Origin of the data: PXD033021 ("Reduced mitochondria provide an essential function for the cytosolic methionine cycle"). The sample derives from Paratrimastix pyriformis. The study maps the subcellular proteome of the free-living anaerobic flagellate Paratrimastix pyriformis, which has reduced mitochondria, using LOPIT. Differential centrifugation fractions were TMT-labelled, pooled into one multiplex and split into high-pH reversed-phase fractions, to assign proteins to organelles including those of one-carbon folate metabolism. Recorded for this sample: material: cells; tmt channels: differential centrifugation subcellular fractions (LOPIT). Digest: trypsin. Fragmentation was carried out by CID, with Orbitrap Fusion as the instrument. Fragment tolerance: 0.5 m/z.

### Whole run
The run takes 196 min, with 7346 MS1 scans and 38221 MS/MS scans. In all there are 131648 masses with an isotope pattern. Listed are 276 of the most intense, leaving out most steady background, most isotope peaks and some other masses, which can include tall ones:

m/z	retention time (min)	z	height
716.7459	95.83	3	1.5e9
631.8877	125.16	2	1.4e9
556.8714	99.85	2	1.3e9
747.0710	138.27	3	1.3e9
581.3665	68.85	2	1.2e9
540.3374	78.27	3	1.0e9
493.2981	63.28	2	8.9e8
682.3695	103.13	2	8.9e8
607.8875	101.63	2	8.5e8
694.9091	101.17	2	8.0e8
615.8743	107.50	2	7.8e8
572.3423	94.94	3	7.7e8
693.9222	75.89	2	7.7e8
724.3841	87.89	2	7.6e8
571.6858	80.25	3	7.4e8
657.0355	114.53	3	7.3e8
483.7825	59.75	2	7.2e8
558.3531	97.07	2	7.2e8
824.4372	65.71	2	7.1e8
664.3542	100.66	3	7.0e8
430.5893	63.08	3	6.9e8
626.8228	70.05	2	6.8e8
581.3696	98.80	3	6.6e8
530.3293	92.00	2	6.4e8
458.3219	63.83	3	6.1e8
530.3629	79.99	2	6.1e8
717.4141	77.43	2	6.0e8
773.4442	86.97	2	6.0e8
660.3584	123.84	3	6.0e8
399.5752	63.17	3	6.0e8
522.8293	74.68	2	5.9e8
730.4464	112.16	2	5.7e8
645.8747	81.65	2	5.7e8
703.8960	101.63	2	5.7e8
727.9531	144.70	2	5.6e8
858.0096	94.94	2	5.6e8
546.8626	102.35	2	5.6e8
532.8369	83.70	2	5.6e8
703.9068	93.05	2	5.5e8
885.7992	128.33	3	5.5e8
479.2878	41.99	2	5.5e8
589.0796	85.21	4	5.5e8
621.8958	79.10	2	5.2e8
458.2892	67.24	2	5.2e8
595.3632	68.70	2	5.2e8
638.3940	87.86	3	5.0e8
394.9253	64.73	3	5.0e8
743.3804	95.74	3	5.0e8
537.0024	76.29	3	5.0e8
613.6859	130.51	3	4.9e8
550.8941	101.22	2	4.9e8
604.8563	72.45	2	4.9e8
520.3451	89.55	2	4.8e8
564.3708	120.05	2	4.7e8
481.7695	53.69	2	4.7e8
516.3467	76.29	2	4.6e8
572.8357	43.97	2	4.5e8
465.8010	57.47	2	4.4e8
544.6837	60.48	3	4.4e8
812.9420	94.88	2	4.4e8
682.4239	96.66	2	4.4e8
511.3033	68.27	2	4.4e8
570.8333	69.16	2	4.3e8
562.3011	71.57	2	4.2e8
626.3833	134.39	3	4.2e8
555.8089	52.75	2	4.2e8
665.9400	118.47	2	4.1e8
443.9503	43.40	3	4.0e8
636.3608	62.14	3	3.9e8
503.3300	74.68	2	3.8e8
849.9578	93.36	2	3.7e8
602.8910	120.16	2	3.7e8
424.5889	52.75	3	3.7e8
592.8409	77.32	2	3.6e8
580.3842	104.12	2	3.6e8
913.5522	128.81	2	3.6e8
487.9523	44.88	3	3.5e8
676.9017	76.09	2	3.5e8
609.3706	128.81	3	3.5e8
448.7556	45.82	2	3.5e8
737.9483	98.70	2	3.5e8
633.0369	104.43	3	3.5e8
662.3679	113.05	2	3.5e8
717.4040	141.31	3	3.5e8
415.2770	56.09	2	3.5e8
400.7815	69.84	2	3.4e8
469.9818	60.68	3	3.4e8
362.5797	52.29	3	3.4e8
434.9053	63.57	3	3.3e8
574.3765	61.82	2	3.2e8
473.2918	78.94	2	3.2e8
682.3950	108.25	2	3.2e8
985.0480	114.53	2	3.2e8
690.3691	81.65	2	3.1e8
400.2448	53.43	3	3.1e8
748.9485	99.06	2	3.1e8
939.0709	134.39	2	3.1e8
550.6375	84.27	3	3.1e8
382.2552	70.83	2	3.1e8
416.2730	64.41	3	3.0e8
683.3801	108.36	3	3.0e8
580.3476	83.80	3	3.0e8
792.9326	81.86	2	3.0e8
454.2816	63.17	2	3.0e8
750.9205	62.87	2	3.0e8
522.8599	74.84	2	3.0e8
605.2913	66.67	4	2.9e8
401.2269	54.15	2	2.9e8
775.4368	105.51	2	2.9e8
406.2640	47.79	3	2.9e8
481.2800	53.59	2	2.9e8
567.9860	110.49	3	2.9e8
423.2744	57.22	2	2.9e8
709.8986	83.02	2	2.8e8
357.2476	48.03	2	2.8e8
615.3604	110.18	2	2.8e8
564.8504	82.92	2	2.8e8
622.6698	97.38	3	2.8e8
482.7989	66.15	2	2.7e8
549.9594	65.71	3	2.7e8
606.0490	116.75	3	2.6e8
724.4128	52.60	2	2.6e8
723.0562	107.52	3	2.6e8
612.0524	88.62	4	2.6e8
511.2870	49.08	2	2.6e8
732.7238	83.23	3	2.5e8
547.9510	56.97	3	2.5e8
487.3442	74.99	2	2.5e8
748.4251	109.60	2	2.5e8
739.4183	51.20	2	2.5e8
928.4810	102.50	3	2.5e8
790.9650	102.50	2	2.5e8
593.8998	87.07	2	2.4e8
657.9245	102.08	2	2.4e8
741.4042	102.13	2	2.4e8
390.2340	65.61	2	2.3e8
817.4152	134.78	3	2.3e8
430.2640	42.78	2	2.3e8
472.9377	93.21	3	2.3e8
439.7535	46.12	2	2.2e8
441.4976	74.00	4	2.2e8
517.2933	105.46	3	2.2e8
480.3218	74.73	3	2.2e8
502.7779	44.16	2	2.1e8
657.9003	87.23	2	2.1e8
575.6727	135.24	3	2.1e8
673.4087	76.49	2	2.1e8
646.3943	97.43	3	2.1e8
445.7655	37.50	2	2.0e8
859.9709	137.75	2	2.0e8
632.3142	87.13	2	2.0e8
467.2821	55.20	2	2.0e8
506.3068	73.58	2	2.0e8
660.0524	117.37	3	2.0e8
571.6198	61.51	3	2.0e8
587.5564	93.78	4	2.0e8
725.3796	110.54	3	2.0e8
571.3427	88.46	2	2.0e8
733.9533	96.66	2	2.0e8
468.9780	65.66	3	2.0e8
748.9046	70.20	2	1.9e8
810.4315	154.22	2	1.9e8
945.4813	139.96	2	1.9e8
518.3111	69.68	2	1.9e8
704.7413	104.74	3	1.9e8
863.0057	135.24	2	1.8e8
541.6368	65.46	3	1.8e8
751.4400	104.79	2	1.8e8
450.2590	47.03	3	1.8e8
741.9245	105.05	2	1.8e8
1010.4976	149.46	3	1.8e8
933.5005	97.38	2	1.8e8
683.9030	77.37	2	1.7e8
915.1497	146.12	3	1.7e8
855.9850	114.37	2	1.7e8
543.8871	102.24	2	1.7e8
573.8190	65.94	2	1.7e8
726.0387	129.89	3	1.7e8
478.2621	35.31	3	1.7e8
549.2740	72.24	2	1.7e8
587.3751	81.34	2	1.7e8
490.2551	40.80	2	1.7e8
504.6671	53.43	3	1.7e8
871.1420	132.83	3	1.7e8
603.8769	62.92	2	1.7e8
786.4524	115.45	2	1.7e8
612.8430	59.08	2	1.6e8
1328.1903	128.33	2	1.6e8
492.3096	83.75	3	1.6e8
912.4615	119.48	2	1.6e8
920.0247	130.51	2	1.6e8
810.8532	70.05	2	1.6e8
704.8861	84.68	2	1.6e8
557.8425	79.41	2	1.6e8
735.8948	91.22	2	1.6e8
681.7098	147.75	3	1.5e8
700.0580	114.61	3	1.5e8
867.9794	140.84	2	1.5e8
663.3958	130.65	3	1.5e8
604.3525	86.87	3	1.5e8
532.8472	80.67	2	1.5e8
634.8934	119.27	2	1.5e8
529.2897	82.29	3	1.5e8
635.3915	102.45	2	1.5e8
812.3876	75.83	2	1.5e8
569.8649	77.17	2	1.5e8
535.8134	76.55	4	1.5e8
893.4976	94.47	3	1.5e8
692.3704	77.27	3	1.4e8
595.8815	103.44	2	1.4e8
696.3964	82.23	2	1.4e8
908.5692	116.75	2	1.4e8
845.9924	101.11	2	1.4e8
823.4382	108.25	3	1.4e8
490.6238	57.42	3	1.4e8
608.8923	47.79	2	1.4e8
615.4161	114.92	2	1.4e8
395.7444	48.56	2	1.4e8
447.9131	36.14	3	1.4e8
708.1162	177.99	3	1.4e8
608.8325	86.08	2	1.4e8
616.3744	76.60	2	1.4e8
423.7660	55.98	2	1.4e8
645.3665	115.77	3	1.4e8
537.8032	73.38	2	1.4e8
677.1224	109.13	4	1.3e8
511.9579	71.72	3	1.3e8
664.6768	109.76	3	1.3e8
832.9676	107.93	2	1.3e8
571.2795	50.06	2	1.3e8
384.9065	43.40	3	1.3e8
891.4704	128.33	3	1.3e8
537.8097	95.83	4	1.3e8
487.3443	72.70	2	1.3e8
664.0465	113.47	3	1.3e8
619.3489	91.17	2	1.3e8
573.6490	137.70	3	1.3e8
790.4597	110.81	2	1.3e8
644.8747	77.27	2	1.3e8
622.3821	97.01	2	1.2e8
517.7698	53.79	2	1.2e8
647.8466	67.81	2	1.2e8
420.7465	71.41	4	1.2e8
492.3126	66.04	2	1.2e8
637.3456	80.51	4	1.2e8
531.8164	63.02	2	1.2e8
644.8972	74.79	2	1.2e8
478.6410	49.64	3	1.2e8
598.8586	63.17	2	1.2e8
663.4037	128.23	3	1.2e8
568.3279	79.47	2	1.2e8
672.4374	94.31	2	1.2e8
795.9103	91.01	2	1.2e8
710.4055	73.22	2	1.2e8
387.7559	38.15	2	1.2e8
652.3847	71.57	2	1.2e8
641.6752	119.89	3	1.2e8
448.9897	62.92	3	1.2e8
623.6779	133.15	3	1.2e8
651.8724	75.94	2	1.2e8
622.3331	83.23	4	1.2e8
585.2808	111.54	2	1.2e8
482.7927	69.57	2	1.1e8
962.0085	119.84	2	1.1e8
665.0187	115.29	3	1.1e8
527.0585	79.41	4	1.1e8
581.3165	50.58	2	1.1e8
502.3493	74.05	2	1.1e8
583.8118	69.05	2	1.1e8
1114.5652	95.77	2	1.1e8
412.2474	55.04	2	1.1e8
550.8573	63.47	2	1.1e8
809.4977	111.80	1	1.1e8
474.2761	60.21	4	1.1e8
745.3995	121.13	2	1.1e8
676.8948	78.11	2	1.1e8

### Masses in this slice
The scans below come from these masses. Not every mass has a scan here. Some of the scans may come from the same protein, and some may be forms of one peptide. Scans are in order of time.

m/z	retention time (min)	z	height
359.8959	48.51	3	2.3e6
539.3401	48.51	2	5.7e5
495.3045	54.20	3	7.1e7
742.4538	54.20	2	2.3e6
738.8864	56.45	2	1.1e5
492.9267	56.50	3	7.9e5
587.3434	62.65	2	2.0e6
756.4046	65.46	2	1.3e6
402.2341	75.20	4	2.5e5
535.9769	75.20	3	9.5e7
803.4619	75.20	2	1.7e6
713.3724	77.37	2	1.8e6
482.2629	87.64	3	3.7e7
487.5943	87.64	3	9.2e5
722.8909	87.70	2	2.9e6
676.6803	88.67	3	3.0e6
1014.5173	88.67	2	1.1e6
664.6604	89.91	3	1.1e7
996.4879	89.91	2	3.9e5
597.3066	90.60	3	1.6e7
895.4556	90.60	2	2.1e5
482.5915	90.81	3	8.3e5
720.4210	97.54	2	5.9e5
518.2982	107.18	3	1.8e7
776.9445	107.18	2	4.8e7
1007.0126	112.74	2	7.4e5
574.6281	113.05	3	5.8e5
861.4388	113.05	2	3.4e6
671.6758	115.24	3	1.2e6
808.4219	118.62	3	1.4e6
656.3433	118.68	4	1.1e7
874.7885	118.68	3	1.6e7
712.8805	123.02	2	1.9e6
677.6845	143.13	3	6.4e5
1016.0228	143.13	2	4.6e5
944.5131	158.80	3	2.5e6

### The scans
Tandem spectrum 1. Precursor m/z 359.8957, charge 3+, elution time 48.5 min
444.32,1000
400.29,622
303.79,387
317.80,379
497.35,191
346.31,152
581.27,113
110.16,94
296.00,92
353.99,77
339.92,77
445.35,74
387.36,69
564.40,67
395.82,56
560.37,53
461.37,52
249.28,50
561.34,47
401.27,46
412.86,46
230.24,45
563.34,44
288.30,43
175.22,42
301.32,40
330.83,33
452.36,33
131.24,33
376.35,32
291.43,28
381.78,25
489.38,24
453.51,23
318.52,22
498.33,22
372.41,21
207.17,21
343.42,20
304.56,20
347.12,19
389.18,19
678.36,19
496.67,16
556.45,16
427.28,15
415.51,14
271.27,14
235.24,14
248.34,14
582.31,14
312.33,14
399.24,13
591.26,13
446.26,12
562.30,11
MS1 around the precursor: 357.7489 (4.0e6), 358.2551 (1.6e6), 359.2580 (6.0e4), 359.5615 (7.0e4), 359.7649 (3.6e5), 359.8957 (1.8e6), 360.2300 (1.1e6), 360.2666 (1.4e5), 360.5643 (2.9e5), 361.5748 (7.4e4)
Candidates, best first:
#1 [+229.1629]-AVPHGVLR - firm
Protein: Aminoacyl-histidine dipeptidase (PAPYR_4967, A0ABQ8UIW2)
Interpreted peaks: 110.16 immonium H, 175.22 y1, 288.30 y2, 291.43 y5++, 301.32 b1, 317.80 b4++, 339.92 y6++, 346.31 b5++, 372.41 a2, 387.36 y3, 395.82 b6++, 400.29 b2, 401.27 b2 M+1, 444.32 y4, 445.35 y4 M+1, 452.36 b7++, 497.35 b3, 498.33 b3 M+1, 581.27 y5, 582.31 y5 M+1

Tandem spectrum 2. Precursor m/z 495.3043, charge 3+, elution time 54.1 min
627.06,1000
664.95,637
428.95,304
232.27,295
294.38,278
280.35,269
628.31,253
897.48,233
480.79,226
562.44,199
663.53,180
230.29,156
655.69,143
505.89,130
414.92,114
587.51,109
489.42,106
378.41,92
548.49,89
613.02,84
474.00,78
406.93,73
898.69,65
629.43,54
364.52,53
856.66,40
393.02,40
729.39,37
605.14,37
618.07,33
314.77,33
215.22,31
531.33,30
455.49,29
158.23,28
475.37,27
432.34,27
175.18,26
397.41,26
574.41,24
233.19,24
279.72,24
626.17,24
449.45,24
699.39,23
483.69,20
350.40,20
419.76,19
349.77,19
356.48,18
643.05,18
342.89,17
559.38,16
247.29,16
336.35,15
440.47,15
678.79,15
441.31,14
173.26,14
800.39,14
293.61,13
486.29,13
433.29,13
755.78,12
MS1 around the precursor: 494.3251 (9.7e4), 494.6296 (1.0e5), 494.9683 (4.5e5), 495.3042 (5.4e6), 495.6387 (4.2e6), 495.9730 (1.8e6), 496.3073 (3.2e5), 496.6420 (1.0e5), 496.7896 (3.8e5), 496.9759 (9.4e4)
Candidates, best first:
#1 [+229.1629]-K[+229.1629]PATPGLEGR - firm
Protein: Aminoacyl-histidine dipeptidase (PAPYR_4967, A0ABQ8UIW2)
Interpreted peaks: 175.18 y1, 232.27 y2, 294.38 b1++, 314.77 y6++, 378.41 b3++, 428.95 b4++, 449.45 y9++, 489.42 parent-H2O+++, 505.89 b6++, 531.33 y5, 562.44 b7++, 587.51 b1, 627.06 b8++, 655.69 b9++, 729.39 y7, 800.39 y8, 856.66 b4, 897.48 y9

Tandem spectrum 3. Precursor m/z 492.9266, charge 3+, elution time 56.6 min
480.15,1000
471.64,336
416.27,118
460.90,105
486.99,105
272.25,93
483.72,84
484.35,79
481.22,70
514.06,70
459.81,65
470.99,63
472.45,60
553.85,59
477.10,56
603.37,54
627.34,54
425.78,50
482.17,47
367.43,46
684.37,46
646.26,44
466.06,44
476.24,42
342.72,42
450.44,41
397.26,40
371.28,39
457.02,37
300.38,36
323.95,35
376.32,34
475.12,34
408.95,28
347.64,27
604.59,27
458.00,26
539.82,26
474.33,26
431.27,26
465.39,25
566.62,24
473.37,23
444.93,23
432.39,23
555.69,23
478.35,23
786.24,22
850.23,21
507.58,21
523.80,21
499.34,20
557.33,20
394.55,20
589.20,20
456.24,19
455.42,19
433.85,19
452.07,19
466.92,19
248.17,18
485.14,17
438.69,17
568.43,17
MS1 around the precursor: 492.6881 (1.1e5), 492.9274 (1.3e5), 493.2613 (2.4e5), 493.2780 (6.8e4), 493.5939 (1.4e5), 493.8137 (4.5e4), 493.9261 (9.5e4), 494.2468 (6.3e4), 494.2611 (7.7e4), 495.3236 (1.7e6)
Candidates, best first:
#1 [+229.1629]-HFLGM[+15.9949]M[+15.9949]QVPR - firm
Protein: Aminoacyl-histidine dipeptidase (PAPYR_4967, A0ABQ8UIW2)
Interpreted peaks: 272.25 y2, 371.28 y3, 416.27 b5++, 486.99 parent-H2O+++, 499.34 y4, 627.34 b3, 646.26 y5, 684.37 b4

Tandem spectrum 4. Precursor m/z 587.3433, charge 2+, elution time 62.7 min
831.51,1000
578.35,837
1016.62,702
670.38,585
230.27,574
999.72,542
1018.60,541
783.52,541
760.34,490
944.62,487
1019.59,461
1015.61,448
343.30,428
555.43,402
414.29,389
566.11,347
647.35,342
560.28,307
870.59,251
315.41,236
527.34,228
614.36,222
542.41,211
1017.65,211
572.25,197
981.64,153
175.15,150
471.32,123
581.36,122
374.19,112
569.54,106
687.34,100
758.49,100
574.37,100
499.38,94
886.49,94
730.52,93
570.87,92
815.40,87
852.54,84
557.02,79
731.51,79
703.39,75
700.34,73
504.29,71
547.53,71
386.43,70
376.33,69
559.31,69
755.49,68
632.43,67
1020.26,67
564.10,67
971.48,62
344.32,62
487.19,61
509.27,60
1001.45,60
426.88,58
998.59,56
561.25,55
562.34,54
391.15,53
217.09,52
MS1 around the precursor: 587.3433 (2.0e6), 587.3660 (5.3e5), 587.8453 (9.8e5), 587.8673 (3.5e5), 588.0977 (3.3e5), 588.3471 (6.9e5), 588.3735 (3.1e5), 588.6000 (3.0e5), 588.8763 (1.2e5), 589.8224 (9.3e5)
Candidates, best first:
#1 [+229.1629]-LAGAQLSER - firm
Protein: Aminoacyl-histidine dipeptidase (PAPYR_4967, A0ABQ8UIW2)
Interpreted peaks: 175.15 y1, 315.41 a1, 343.30 b1, 374.19 y3-NH3, 386.43 a2, 391.15 y3, 414.29 b2, 471.32 b3, 487.19 y4-NH3, 504.29 y4, 542.41 b4, 578.35 parent-H2O++, 614.36 y5-H2O, 632.43 y5, 670.38 b5, 703.39 y6, 755.49 a6, 760.34 y7, 783.52 b6, 831.51 y8, 852.54 b7-H2O, 870.59 b7, 981.64 b8-H2O, 999.72 b8

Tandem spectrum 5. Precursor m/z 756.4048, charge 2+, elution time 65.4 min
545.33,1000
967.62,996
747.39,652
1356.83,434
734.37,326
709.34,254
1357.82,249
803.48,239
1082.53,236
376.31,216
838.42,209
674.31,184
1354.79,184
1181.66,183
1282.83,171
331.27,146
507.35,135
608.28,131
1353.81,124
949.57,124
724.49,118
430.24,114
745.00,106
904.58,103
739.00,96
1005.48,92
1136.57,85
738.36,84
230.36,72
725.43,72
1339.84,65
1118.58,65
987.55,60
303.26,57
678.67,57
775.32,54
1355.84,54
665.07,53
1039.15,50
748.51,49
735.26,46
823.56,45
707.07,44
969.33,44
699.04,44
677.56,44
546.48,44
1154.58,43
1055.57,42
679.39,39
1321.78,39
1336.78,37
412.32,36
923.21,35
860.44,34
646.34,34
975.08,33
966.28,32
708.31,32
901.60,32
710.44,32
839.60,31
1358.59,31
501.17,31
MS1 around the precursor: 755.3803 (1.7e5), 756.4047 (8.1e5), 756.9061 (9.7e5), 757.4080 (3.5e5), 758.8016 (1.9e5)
Candidates, best first:
#1 [+229.1629]-TVDEETTMK[+229.1629] - firm
Protein: Aminoacyl-histidine dipeptidase (PAPYR_4967, A0ABQ8UIW2)
Interpreted peaks: 303.26 a1, 331.27 b1, 376.31 y1, 412.32 b2-H2O, 430.24 b2, 507.35 y2, 545.33 b3, 546.48 b3 M+1, 608.28 y3, 646.34 a4, 674.31 b4, 709.34 y4, 710.44 y4 M+1, 747.39 parent-H2O++, 803.48 b5, 838.42 y5, 839.60 y5 M+1, 904.58 b6, 949.57 y6-H2O, 967.62 y6, 987.55 b7-H2O, 1005.48 b7, 1082.53 y7, 1118.58 b8-H2O, 1136.57 b8, 1181.66 y8

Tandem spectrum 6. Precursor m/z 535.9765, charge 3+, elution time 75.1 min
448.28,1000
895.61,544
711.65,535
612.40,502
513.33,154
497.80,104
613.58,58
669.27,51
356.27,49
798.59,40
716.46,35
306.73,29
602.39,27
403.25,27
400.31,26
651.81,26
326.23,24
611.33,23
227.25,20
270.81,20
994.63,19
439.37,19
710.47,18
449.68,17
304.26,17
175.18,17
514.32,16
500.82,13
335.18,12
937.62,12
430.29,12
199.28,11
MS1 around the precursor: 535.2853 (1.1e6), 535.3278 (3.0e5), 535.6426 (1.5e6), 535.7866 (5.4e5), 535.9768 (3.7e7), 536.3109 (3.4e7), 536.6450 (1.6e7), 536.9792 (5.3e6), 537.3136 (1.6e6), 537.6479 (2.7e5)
Candidates, best first:
#1 [+229.1629]-AVIVVPEEHVER - firm
Protein: Aminoacyl-histidine dipeptidase (PAPYR_4967, A0ABQ8UIW2)
Interpreted peaks: 306.73 b4++, 356.27 b5++, 400.31 b2, 403.25 y3, 448.28 y7++, 497.80 y8++, 513.33 b3, 514.32 b3 M+1, 602.39 b9++, 612.40 b4, 613.58 b4 M+1, 651.81 b10++, 669.27 y5, 711.65 b5, 716.46 b11++, 798.59 y6, 895.61 y7, 937.62 b7, 994.63 y8

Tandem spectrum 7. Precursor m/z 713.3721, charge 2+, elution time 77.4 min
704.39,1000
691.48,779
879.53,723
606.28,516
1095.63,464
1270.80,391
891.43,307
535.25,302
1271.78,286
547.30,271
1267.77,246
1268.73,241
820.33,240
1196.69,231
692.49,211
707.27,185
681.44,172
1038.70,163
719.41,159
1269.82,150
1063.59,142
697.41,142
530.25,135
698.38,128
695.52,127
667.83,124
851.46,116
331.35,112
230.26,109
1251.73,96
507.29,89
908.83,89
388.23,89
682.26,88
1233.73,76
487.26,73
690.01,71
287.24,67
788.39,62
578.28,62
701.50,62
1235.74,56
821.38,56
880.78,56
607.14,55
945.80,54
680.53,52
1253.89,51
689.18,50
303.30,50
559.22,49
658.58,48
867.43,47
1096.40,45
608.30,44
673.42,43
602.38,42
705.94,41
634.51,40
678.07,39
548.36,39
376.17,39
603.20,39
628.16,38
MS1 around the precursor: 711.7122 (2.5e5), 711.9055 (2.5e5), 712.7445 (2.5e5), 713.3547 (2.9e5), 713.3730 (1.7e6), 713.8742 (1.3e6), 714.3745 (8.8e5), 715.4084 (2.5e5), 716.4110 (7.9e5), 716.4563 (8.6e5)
Candidates, best first:
#1 [+229.1629]-TGFALC[+57.0215]PSSTR - firm
Protein: Aminoacyl-histidine dipeptidase (PAPYR_4967, A0ABQ8UIW2)
Interpreted peaks: 303.30 a1, 331.35 b1, 388.23 b2, 507.29 a3, 530.25 y5-NH3, 535.25 b3, 547.30 y5, 578.28 a4, 606.28 b4, 607.14 b4 M+1, 689.18 y6-H2O, 701.50 b5-H2O, 704.39 parent-H2O++, 707.27 y6, 719.41 b5, 820.33 y7, 821.38 y7 M+1, 851.46 a6, 879.53 b6, 891.43 y8, 1038.70 y9, 1063.59 b8, 1095.63 y10, 1233.73 b10-H2O, 1251.73 b10

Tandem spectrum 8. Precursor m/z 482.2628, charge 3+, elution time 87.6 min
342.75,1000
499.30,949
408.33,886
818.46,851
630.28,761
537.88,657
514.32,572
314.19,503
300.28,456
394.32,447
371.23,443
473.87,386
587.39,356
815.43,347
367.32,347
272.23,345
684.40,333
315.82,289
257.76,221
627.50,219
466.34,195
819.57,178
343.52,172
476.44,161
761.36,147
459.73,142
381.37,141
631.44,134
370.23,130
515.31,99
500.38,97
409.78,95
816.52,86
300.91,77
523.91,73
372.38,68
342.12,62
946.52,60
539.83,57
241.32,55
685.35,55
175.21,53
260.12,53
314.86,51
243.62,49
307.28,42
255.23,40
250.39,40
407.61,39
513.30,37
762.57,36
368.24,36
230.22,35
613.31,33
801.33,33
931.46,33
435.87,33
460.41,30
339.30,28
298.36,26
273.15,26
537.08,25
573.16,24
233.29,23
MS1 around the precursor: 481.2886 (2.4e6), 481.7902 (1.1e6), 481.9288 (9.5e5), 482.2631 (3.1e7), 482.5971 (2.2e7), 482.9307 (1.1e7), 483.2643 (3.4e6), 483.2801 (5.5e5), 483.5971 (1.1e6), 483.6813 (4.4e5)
Compared with scan 3, the neutral mass is about 31.99 Da lighter. Shared peaks include that scan's b4, y2, y3 and y4.
Candidates, best first:
#1 [+229.1629]-HFLGMMQVPR - firm
Protein: Aminoacyl-histidine dipeptidase (PAPYR_4967, A0ABQ8UIW2)
Interpreted peaks: 175.21 y1, 255.23 y2-NH3, 257.76 b2++, 272.23 y2, 314.19 b3++, 315.82 y5++, 339.30 a1, 342.75 b4++, 367.32 b1, 368.24 b1 M+1, 371.23 y3, 372.38 y3 M+1, 381.37 y6++, 408.33 b5++, 409.78 y7++, 466.34 y8++, 473.87 b6++, 476.44 parent-H2O+++, 499.30 y4, 500.38 y4 M+1, 514.32 b2, 515.31 b2 M+1, 537.88 b7++, 539.83 y9++, 587.39 b8++, 613.31 y5-NH3, 627.50 b3 or b9-NH3++, 630.28 y5, 631.44 y5 M+1, 684.40 b4, 685.35 b4 M+1, 761.36 y6, 801.33 y7-NH3, 815.43 b5, 816.52 b5 M+1, 818.46 y7, 819.57 y7 M+1, 931.46 y8, 946.52 b6

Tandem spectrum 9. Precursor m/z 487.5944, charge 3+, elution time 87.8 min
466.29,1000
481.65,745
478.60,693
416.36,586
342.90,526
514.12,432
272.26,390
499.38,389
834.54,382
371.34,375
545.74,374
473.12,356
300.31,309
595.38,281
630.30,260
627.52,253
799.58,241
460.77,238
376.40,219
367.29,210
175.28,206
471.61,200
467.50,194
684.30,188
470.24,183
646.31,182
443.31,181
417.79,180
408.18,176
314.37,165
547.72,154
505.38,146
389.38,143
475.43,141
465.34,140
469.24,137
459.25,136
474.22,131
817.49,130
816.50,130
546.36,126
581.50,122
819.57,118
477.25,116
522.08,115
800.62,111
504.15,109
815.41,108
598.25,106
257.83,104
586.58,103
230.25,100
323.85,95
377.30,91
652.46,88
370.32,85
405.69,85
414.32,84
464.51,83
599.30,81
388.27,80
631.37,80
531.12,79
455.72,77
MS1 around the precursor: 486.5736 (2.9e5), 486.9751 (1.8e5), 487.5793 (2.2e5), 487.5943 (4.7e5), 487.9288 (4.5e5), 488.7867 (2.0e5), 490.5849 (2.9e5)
Relative to scan 3, this peptide measures about 16.00 Da lighter. Recurring here: that scan's b3, y2, y3, y4 and y5.
Candidates, best first:
#1 [+229.1629]-HFLGMM[+15.9949]QVPR - good
#2 [+229.1629]-HFLGM[+15.9949]MQVPR - speculative
Protein: Aminoacyl-histidine dipeptidase (PAPYR_4967, A0ABQ8UIW2)
Interpreted peaks (top candidate): 175.28 y1, 257.83 b2++, 272.26 y2, 314.37 b3++, 323.85 y5++, 342.90 b4++, 367.29 b1, 371.34 y3, 389.38 y6++, 417.79 y7++, 499.38 y4, 545.74 b7++, 595.38 b8++, 627.52 b3, 646.31 y5, 815.41 b5, 834.54 y7

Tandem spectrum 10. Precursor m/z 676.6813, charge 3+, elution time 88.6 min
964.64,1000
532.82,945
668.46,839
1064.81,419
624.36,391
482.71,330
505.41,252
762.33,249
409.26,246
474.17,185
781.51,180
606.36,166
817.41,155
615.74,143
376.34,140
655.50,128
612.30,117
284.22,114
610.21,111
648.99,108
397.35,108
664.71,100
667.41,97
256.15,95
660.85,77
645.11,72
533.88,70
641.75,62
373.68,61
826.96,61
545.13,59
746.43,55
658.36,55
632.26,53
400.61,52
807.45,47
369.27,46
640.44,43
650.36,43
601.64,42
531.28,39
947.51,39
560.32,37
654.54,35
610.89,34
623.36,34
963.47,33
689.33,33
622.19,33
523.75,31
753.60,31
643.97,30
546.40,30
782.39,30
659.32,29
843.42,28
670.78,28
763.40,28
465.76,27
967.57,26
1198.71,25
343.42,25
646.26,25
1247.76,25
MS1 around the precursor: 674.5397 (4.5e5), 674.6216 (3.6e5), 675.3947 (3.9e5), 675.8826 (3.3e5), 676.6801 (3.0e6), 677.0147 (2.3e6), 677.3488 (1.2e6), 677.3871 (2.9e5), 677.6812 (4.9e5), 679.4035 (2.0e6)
Candidates, best first:
#1 [+229.1629]-SSNNNAM[+15.9949]PWIYEK[+229.1629] - firm
Protein: Aminoacyl-histidine dipeptidase (PAPYR_4967, A0ABQ8UIW2)
Interpreted peaks: 376.34 y1, 409.26 b6++, 482.71 b7++, 505.41 y2, 531.28 b8++, 532.82 y6++, 606.36 y7++, 624.36 b9++, 650.36 y3-H2O, 668.46 y3, 746.43 b5, 762.33 b11++, 781.51 y4, 782.39 y4 M+1, 817.41 b6, 826.96 b12++, 947.51 b7-NH3, 964.64 b7, 967.57 y5, 1064.81 y6, 1247.76 b9

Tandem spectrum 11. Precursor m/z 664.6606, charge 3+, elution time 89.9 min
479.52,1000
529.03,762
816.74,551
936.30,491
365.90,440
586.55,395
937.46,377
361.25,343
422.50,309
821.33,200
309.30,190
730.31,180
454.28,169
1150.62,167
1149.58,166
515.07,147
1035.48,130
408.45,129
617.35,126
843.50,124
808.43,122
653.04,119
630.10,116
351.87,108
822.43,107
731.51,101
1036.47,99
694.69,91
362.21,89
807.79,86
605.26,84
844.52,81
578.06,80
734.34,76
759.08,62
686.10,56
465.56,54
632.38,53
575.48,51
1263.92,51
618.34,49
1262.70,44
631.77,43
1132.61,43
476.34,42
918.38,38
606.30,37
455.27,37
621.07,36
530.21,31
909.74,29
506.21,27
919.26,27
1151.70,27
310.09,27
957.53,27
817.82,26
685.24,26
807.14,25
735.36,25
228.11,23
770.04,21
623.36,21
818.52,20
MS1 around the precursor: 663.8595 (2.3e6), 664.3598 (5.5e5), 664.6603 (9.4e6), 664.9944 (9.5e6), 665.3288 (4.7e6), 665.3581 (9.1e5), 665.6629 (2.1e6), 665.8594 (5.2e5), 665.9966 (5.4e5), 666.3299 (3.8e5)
Candidates, best first:
#1 [+229.1629]-SHYLINVDSEEDWR - firm
Protein: Aminoacyl-histidine dipeptidase (PAPYR_4967, A0ABQ8UIW2)
Interpreted peaks: 309.30 b3++, 361.25 y2, 362.21 y2 M+1, 365.90 b4++, 422.50 b5++, 454.28 b2, 455.27 b2 M+1, 476.34 y3, 479.52 b6++, 529.03 b7++, 575.48 y9++, 586.55 b8++, 605.26 y4, 606.30 y4 M+1, 617.35 b3, 618.34 b3 M+1, 630.10 b9++, 631.77 y10++, 694.69 b10++, 730.31 b4, 734.34 y5, 735.36 y5 M+1, 759.08 b11++, 770.04 y12++, 816.74 b12++, 821.33 y6, 822.43 y6 M+1, 843.50 b5, 844.52 b5 M+1, 909.74 b13++, 918.38 y7-H2O, 919.26 y7-H2O M+1, 936.30 y7, 937.46 y7 M+1, 957.53 b6, 1035.48 y8, 1036.47 y8 M+1, 1149.58 y9, 1262.70 y10

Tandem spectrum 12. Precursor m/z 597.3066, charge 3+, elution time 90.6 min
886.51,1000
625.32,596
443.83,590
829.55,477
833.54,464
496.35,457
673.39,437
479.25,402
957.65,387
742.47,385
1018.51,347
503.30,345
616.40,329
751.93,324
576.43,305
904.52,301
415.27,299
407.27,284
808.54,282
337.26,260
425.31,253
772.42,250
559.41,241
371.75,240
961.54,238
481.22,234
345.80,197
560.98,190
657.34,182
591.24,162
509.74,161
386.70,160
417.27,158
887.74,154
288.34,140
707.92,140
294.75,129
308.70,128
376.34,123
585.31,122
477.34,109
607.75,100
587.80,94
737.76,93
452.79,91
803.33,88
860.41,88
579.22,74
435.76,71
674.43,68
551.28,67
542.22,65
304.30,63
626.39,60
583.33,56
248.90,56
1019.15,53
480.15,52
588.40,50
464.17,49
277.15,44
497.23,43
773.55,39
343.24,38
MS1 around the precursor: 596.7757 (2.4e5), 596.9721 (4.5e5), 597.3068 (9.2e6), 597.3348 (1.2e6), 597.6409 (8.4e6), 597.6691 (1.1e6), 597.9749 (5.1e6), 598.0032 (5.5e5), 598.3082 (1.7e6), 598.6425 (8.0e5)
Candidates, best first:
#1 [+229.1629]-IC[+57.0215]IGC[+57.0215]AGGFEAHIR - firm
Protein: Aminoacyl-histidine dipeptidase (PAPYR_4967, A0ABQ8UIW2)
Interpreted peaks: 248.90 y4++, 277.15 y7+++, 288.34 y2, 343.24 b1, 407.27 y3-H2O, 415.27 y7++, 425.31 y3, 443.83 y8++, 479.25 y9++, 481.22 b7++, 496.35 y4, 497.23 y4 M+1, 503.30 b2, 509.74 b8++, 559.41 y10++, 583.33 b9++, 587.80 y11++, 588.40 a3, 616.40 b3, 625.32 y5, 626.39 y5 M+1, 673.39 b4, 751.93 b12++, 772.42 y6, 773.55 y6 M+1, 808.54 b13++, 829.55 y7, 833.54 b5, 886.51 y8, 904.52 b6, 957.65 y9, 961.54 b7, 1018.51 b8

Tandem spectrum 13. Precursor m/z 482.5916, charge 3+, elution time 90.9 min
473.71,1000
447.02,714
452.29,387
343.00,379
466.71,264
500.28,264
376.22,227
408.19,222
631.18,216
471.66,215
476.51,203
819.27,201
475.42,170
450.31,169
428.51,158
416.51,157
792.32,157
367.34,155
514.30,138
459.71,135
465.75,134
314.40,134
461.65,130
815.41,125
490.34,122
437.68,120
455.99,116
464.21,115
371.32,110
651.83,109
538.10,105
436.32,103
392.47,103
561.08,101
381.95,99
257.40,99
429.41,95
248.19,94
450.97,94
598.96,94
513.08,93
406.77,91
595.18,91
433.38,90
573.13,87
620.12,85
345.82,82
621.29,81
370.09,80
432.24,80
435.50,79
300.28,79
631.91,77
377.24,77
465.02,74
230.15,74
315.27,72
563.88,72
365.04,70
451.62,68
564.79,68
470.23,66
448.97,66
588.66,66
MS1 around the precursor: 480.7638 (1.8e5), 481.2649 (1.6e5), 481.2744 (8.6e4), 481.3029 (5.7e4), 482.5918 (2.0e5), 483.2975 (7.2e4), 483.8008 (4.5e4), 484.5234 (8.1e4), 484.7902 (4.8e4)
Relative to scan 8, this peptide measures about 0.99 Da heavier. Shared peaks include scan 8's b2, b3++, b4++, b5, b5++, b6++, y3 and y8++.
Candidates, best first:
#1 [+229.1629]-HFLGMMQ[+0.9840]VPR - firm
Protein: Aminoacyl-histidine dipeptidase (PAPYR_4967, A0ABQ8UIW2)
Interpreted peaks: 314.40 b3++, 343.00 b4++, 367.34 b1, 371.32 y3, 381.95 y6++, 408.19 b5++, 466.71 y8++, 473.71 b6++, 500.28 y4, 514.30 b2, 631.18 y5, 815.41 b5, 819.27 y7

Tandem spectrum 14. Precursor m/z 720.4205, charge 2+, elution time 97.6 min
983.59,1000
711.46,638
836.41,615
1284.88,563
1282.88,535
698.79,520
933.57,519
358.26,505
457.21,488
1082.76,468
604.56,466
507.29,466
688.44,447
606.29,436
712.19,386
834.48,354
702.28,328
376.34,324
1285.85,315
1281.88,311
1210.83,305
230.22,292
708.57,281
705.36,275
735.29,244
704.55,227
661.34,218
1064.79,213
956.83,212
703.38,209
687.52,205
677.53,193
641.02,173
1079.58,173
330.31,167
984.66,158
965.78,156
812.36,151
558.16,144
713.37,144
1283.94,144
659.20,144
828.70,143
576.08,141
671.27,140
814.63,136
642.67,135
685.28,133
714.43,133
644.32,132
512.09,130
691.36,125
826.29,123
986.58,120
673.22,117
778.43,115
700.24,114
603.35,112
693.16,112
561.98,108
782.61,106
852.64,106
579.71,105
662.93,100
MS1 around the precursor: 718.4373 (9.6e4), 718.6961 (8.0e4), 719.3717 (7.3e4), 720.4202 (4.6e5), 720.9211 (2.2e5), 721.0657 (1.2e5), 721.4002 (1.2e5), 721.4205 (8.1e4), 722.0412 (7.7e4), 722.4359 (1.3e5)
Candidates, best first:
#1 [+229.1629]-QVFTEVMK[+229.1629] - firm
Protein: Aminoacyl-histidine dipeptidase (PAPYR_4967, A0ABQ8UIW2)
Interpreted peaks: 330.31 a1, 358.26 b1, 376.34 y1, 457.21 b2, 507.29 y2, 604.56 b3, 606.29 y3, 687.52 b4-H2O, 705.36 b4, 711.46 parent-H2O++, 735.29 y4, 834.48 b5, 836.41 y5, 933.57 b6, 983.59 y6, 984.66 y6 M+1, 1082.76 y7

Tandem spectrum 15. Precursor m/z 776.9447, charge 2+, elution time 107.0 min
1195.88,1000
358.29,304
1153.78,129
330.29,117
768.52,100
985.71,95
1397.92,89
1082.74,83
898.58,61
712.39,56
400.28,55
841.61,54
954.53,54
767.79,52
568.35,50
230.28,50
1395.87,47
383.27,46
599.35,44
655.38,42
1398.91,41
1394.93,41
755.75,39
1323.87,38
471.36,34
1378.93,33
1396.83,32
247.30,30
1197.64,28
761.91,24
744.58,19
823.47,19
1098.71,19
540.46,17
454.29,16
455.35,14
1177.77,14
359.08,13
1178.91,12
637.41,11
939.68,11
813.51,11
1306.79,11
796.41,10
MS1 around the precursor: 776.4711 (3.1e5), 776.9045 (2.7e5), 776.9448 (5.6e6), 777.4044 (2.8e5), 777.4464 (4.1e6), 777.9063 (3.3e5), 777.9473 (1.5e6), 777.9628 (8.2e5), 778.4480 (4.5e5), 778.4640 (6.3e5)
Candidates, best first:
#1 [+229.1629]-QPLSWIQAPGAR - firm
Protein: Aminoacyl-histidine dipeptidase (PAPYR_4967, A0ABQ8UIW2)
Interpreted peaks: 330.29 a1, 358.29 b1, 383.27 y4-NH3, 400.28 y4, 471.36 y5, 540.46 a3, 568.35 b3, 599.35 y6, 637.41 b4-H2O, 655.38 b4, 712.39 y7, 841.61 b5, 898.58 y8, 954.53 b6, 985.71 y9, 1082.74 b7, 1153.78 b8, 1177.77 y11-H2O, 1178.91 y11-H2O M+1, 1195.88 y11, 1378.93 b11

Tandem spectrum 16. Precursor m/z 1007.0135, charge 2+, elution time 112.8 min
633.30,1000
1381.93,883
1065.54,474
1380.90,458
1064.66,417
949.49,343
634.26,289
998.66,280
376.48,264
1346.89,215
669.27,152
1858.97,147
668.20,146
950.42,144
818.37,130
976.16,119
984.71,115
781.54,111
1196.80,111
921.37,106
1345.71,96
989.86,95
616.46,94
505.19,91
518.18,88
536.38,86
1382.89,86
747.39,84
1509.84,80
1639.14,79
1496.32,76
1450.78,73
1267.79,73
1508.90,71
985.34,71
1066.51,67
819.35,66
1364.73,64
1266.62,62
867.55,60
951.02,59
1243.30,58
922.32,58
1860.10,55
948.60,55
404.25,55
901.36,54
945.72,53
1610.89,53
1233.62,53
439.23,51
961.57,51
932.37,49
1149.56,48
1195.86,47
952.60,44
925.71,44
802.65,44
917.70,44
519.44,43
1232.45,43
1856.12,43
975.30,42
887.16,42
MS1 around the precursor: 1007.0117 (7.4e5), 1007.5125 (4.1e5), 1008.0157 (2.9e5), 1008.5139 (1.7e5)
Against scan 10, the neutral mass is about 15.01 Da lighter. Recurring here: scan 10's y1, y2, y3, y4 and y6. Shifted by that mass: scan 10's b7 to 949.49, b9 to 1232.45.
Candidates, best first:
#1 [+229.1629]-SSNN[+0.9840]NAMPWIYEK[+229.1629] - fair
#2 [+229.1629]-SSN[+0.9840]NNAMPWIYEK[+229.1629] - speculative
#3 [+229.1629]-SSNNN[+0.9840]AMPWIYEK[+229.1629] - speculative
Protein: Aminoacyl-histidine dipeptidase (PAPYR_4967, A0ABQ8UIW2)
Interpreted peaks (top candidate): 376.48 y1, 404.25 b2, 505.19 y2, 518.18 b3, 616.46 b4-NH3, 633.30 b4, 634.26 b4 M+1, 668.20 y3, 747.39 b5, 781.54 y4, 818.37 b6, 819.35 b6 M+1, 932.37 b7-NH3, 949.49 b7, 950.42 b7 M+1, 1064.66 y6, 1195.86 y7, 1232.45 b9, 1266.62 y8, 1345.71 b10, 1380.90 y9, 1508.90 b11, 1509.84 b11 M+1

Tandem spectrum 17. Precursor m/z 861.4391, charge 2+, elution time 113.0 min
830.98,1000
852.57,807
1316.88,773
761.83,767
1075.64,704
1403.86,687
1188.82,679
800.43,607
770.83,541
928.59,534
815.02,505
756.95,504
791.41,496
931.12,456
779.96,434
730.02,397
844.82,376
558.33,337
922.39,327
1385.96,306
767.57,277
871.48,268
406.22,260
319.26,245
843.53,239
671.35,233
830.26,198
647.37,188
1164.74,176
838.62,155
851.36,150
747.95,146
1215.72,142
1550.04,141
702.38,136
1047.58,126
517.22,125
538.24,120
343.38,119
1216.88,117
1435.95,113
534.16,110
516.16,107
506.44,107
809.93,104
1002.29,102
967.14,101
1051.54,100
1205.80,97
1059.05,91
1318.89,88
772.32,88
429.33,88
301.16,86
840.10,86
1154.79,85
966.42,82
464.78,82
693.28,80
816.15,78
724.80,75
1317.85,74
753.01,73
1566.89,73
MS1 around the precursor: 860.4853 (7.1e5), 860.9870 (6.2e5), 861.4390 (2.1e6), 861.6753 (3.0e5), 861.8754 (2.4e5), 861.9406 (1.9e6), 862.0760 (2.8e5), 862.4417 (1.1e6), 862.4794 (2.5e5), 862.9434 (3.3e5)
Candidates, best first:
#1 [+229.1629]-GAAEIEAGFLQSHY - firm
Protein: Aminoacyl-histidine dipeptidase (PAPYR_4967, A0ABQ8UIW2)
Interpreted peaks: 301.16 y2-H2O, 319.26 y2, 406.22 y3, 429.33 b3, 517.22 y4-NH3 or y9-H2O++, 534.16 y4, 558.33 b4, 647.37 y5, 671.35 b5, 800.43 b6, 843.53 a7, 851.36 y7, 852.57 parent-H2O++, 871.48 b7, 922.39 y8, 928.59 b8, 1051.54 y9, 1075.64 b9, 1164.74 y10, 1188.82 b10, 1316.88 b11, 1317.85 b11 M+1, 1403.86 b12, 1435.95 y13

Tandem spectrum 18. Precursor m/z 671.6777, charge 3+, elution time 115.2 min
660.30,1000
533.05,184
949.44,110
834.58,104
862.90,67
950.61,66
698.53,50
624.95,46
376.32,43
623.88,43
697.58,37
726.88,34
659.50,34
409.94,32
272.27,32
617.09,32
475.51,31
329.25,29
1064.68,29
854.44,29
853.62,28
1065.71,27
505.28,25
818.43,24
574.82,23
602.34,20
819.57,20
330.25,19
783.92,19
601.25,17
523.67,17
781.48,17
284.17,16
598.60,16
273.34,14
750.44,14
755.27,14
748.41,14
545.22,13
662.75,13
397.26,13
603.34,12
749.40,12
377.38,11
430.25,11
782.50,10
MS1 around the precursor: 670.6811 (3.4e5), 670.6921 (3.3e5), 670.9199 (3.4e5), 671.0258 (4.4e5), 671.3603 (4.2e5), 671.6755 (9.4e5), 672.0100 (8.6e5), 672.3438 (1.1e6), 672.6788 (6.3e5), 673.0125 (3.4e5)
Candidates, best first:
#1 [+229.1629]-SSNNN[+0.9840]AMPWIYEK[+229.1629] - tentative
#2 [+229.1629]-SSNN[+0.9840]NAMPWIYEK[+229.1629] - speculative
#3 [+229.1629]-SSN[+0.9840]NNAMPWIYEK[+229.1629] - speculative
Protein: Aminoacyl-histidine dipeptidase (PAPYR_4967, A0ABQ8UIW2)
Interpreted peaks (top candidate): 409.94 b6++, 505.28 y2, 533.05 y6++, 624.95 y8-H2O++, 818.43 b6, 949.44 b7, 1064.68 y6

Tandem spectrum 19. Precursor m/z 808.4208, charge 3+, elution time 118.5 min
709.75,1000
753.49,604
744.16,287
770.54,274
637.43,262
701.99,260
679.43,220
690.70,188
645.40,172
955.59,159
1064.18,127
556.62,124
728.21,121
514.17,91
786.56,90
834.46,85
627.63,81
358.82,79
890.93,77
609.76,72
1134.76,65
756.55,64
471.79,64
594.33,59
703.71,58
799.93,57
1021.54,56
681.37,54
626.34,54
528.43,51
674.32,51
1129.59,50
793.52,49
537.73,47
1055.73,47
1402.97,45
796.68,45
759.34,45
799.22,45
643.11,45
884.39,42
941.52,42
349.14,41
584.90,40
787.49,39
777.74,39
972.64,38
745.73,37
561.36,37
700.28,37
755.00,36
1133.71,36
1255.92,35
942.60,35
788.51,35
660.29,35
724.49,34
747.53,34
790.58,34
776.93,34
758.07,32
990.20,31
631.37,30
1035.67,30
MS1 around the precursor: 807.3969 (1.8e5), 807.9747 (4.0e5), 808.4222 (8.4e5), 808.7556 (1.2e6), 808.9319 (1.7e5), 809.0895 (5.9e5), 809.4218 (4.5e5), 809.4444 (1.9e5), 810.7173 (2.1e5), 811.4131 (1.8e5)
Candidates, best first:
#1 [+229.1629]-K[+229.1629]EPEIYAIHAGLEC[+57.0215]GMF - firm
Protein: Aminoacyl-histidine dipeptidase (PAPYR_4967, A0ABQ8UIW2)
Interpreted peaks: 514.17 y4 or b9+++, 645.40 b7++, 701.99 b8++, 709.75 b15+++, 753.49 b16+++, 756.55 y6, 770.54 b9++, 796.68 b3-NH3, 834.46 b11++, 955.59 b13++, 1021.54 y9, 1064.18 b15++, 1134.76 y10, 1402.97 b8

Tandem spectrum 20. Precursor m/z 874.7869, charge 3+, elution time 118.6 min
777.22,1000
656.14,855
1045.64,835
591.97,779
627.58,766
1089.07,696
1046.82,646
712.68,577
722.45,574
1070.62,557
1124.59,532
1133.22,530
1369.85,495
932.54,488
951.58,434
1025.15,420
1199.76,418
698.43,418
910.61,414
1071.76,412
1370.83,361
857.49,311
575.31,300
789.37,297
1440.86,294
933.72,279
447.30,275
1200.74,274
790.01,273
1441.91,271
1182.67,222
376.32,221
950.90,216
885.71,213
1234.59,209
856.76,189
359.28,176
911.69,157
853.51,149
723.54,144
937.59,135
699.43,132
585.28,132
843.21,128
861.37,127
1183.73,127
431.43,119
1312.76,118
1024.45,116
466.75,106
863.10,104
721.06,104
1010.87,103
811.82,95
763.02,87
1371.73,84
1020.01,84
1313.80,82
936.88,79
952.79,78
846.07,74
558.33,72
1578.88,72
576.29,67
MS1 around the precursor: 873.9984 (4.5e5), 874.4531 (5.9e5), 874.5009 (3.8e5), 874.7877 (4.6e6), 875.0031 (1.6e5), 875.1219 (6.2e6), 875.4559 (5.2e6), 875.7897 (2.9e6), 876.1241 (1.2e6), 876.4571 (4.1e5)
Candidates, best first:
#1 [+229.1629]-EPEIYAIHAGLEC[+57.0215]GMFQAK[+229.1629] - firm
Protein: Aminoacyl-histidine dipeptidase (PAPYR_4967, A0ABQ8UIW2)
Interpreted peaks: 359.28 b1, 376.32 y1, 431.43 b5++, 447.30 y2, 575.31 y3, 576.29 y3 M+1, 585.28 b3, 591.97 b8++, 627.58 b9++, 656.14 b10++, 698.43 b4, 699.43 b4 M+1, 712.68 b11++, 721.06 y11++, 722.45 y4, 723.54 y4 M+1, 777.22 b12++, 789.37 y12++, 846.07 y13++, 853.51 y5, 885.71 b14++, 910.61 y6, 911.69 y6 M+1, 932.54 b6, 933.72 b6 M+1, 950.90 b15++, 1020.01 y16++, 1024.45 b16++, 1045.64 b7, 1046.82 b7 M+1, 1070.62 y7, 1071.76 y7 M+1, 1182.67 b8, 1183.73 b8 M+1, 1199.76 y8, 1200.74 y8 M+1, 1312.76 y9, 1313.80 y9 M+1, 1369.85 y10, 1370.83 y10 M+1, 1440.86 y11, 1441.91 y11 M+1

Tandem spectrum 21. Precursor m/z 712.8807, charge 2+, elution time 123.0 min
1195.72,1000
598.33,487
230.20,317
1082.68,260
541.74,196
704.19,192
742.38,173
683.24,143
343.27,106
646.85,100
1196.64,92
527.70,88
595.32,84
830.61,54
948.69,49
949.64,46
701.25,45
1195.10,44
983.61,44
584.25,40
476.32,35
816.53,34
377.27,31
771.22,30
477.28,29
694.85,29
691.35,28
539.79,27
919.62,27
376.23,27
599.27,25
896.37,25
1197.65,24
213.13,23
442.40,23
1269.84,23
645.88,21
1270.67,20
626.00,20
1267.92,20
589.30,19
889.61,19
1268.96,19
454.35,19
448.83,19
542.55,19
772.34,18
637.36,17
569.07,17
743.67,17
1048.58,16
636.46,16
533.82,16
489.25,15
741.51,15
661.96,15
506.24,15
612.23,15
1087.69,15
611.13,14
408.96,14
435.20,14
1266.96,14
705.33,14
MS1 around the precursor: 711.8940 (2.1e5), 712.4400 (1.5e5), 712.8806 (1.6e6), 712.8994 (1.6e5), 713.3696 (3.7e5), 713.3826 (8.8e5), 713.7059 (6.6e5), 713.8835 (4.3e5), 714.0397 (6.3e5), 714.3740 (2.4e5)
Candidates, best first:
#1 [+229.1629]-LHDFPGWLPN - firm
Protein: Aminoacyl-histidine dipeptidase (PAPYR_4967, A0ABQ8UIW2)
Interpreted peaks: 213.13 y2-NH3, 230.20 y2, 343.27 y3 or b1, 541.74 y9++ or b7++, 595.32 b3, 598.33 b8++, 646.85 b9++, 683.24 y6, 704.19 parent-H2O++, 742.38 b4, 830.61 y7, 896.37 b6, 1082.68 b7 or y9, 1195.72 b8, 1196.64 b8 M+1

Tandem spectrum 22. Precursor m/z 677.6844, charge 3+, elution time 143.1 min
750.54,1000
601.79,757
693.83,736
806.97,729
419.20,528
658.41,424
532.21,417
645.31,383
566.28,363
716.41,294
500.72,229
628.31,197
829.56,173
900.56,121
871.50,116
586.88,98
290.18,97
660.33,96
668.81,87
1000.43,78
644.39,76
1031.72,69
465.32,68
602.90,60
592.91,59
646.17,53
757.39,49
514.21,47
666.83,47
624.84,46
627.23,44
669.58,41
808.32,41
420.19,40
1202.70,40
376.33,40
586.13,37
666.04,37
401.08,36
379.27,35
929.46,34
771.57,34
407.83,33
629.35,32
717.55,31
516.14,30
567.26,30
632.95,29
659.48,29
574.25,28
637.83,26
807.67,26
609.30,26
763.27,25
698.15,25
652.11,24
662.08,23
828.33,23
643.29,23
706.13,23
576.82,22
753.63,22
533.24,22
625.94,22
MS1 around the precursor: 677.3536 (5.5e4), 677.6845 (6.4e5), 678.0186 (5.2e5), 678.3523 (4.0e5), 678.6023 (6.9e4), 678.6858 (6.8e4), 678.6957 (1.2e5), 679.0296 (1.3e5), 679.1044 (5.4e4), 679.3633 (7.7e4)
Candidates, best first:
#1 [+229.1629]-GADNGIGDAMALAILEDR - firm
Protein: Aminoacyl-histidine dipeptidase (PAPYR_4967, A0ABQ8UIW2)
Interpreted peaks: 290.18 y2, 419.20 y3, 420.19 y3 M+1, 500.72 b9++, 532.21 y4, 533.24 y4 M+1, 566.28 b10++, 601.79 b11++, 609.30 y11++, 628.31 y5-NH3, 629.35 y5-NH3 M+1, 637.83 y12++, 644.39 b5, 645.31 y5, 646.17 y5 M+1, 658.41 b12++, 693.83 b13++, 716.41 y6, 717.55 y6 M+1, 750.54 b14++, 757.39 b6, 806.97 b15++, 829.56 y7, 871.50 b16++, 900.56 y8, 929.46 b8, 1000.43 b9, 1031.72 y9, 1202.70 b11

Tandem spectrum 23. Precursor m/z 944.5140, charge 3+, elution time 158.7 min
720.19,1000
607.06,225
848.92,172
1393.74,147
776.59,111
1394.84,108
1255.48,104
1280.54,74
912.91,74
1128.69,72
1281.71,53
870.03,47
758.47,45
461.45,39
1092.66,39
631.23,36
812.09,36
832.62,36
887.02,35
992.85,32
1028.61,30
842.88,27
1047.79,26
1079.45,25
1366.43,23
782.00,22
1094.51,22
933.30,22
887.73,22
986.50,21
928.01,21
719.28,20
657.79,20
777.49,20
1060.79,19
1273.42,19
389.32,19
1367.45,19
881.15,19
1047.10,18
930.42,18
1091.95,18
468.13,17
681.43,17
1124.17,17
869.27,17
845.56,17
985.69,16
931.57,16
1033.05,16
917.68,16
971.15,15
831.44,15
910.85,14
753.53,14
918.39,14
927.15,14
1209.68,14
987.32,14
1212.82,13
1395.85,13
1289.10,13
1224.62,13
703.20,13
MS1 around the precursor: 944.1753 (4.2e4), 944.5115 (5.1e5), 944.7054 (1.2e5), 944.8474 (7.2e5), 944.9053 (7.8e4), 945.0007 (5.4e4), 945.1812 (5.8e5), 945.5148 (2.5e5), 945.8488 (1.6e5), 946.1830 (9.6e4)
Candidates, best first:
#1 [+42.0106]-MNPTYQAVFDALPEPK[+229.1629]PVWK[+229.1629] - firm
Protein: Aminoacyl-histidine dipeptidase (PAPYR_4967, A0ABQ8UIW2)
Interpreted peaks: 607.06 y6++, 631.23 b5-H2O, 720.19 y8++, 758.47 y4, 776.59 y9++, 812.09 y10++, 848.92 y18+++, 887.02 y19+++, 992.85 y13++, 1094.51 b9, 1280.54 b11, 1281.71 b11 M+1, 1393.74 b12, 1394.84 b12 M+1

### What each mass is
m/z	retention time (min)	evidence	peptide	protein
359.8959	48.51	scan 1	[+229.1629]-AVPHGVLR	Aminoacyl-histidine dipeptidase (A0ABQ8UIW2)
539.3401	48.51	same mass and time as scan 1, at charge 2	[+229.1629]-AVPHGVLR	Aminoacyl-histidine dipeptidase (A0ABQ8UIW2)
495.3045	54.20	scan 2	[+229.1629]-K[+229.1629]PATPGLEGR	Aminoacyl-histidine dipeptidase (A0ABQ8UIW2)
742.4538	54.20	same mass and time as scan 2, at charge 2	[+229.1629]-K[+229.1629]PATPGLEGR	Aminoacyl-histidine dipeptidase (A0ABQ8UIW2)
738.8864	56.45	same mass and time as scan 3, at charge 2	[+229.1629]-HFLGM[+15.9949]M[+15.9949]QVPR	Aminoacyl-histidine dipeptidase (A0ABQ8UIW2)
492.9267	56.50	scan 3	[+229.1629]-HFLGM[+15.9949]M[+15.9949]QVPR	Aminoacyl-histidine dipeptidase (A0ABQ8UIW2)
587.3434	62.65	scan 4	[+229.1629]-LAGAQLSER	Aminoacyl-histidine dipeptidase (A0ABQ8UIW2)
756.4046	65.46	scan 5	[+229.1629]-TVDEETTMK[+229.1629]	Aminoacyl-histidine dipeptidase (A0ABQ8UIW2)
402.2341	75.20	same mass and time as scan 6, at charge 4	[+229.1629]-AVIVVPEEHVER	Aminoacyl-histidine dipeptidase (A0ABQ8UIW2)
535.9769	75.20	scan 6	[+229.1629]-AVIVVPEEHVER	Aminoacyl-histidine dipeptidase (A0ABQ8UIW2)
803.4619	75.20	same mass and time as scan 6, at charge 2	[+229.1629]-AVIVVPEEHVER	Aminoacyl-histidine dipeptidase (A0ABQ8UIW2)
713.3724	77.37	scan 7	[+229.1629]-TGFALC[+57.0215]PSSTR	Aminoacyl-histidine dipeptidase (A0ABQ8UIW2)
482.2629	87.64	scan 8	[+229.1629]-HFLGMMQVPR	Aminoacyl-histidine dipeptidase (A0ABQ8UIW2)
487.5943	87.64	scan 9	[+229.1629]-HFLGMM[+15.9949]QVPR (site uncertain)	Aminoacyl-histidine dipeptidase (A0ABQ8UIW2)
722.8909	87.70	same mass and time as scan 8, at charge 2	[+229.1629]-HFLGMMQVPR	Aminoacyl-histidine dipeptidase (A0ABQ8UIW2)
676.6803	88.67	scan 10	[+229.1629]-SSNNNAM[+15.9949]PWIYEK[+229.1629]	Aminoacyl-histidine dipeptidase (A0ABQ8UIW2)
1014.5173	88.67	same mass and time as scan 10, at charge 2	[+229.1629]-SSNNNAM[+15.9949]PWIYEK[+229.1629]	Aminoacyl-histidine dipeptidase (A0ABQ8UIW2)
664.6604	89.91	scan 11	[+229.1629]-SHYLINVDSEEDWR	Aminoacyl-histidine dipeptidase (A0ABQ8UIW2)
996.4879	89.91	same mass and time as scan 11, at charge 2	[+229.1629]-SHYLINVDSEEDWR	Aminoacyl-histidine dipeptidase (A0ABQ8UIW2)
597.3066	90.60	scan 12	[+229.1629]-IC[+57.0215]IGC[+57.0215]AGGFEAHIR	Aminoacyl-histidine dipeptidase (A0ABQ8UIW2)
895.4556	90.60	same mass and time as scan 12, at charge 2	[+229.1629]-IC[+57.0215]IGC[+57.0215]AGGFEAHIR	Aminoacyl-histidine dipeptidase (A0ABQ8UIW2)
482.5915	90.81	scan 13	[+229.1629]-HFLGMMQ[+0.9840]VPR	Aminoacyl-histidine dipeptidase (A0ABQ8UIW2)
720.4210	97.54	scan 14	[+229.1629]-QVFTEVMK[+229.1629]	Aminoacyl-histidine dipeptidase (A0ABQ8UIW2)
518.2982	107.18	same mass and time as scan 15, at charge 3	[+229.1629]-QPLSWIQAPGAR	Aminoacyl-histidine dipeptidase (A0ABQ8UIW2)
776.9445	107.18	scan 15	[+229.1629]-QPLSWIQAPGAR	Aminoacyl-histidine dipeptidase (A0ABQ8UIW2)
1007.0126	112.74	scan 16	[+229.1629]-SSNN[+0.9840]NAMPWIYEK[+229.1629] (site uncertain)	Aminoacyl-histidine dipeptidase (A0ABQ8UIW2)
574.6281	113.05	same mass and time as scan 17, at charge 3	[+229.1629]-GAAEIEAGFLQSHY	Aminoacyl-histidine dipeptidase (A0ABQ8UIW2)
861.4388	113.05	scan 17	[+229.1629]-GAAEIEAGFLQSHY	Aminoacyl-histidine dipeptidase (A0ABQ8UIW2)
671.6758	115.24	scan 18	[+229.1629]-SSNNN[+0.9840]AMPWIYEK[+229.1629] (site uncertain)	Aminoacyl-histidine dipeptidase (A0ABQ8UIW2)
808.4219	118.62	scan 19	[+229.1629]-K[+229.1629]EPEIYAIHAGLEC[+57.0215]GMF	Aminoacyl-histidine dipeptidase (A0ABQ8UIW2)
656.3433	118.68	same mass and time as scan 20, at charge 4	[+229.1629]-EPEIYAIHAGLEC[+57.0215]GMFQAK[+229.1629]	Aminoacyl-histidine dipeptidase (A0ABQ8UIW2)
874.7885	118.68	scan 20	[+229.1629]-EPEIYAIHAGLEC[+57.0215]GMFQAK[+229.1629]	Aminoacyl-histidine dipeptidase (A0ABQ8UIW2)
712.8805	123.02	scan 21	[+229.1629]-LHDFPGWLPN	Aminoacyl-histidine dipeptidase (A0ABQ8UIW2)
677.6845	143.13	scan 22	[+229.1629]-GADNGIGDAMALAILEDR	Aminoacyl-histidine dipeptidase (A0ABQ8UIW2)
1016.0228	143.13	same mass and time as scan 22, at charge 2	[+229.1629]-GADNGIGDAMALAILEDR	Aminoacyl-histidine dipeptidase (A0ABQ8UIW2)
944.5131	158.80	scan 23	[+42.0106]-MNPTYQAVFDALPEPK[+229.1629]PVWK[+229.1629]	Aminoacyl-histidine dipeptidase (A0ABQ8UIW2)

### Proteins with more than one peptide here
- Scans 1, 2, 3, 4, 5, 6, 7, 8, 9, 10, 11, 12, 13, 14, 15, 16, 17, 18, 19, 20, 21, 22 and 23: 18 peptides of Aminoacyl-histidine dipeptidase (PAPYR_4967, A0ABQ8UIW2). These scans cover residues 1-30, 65-74, 121-138, 150-209, 272-283, 317-327, 335-342, 379-391, 398-416 and 427-454 of its 497 residues.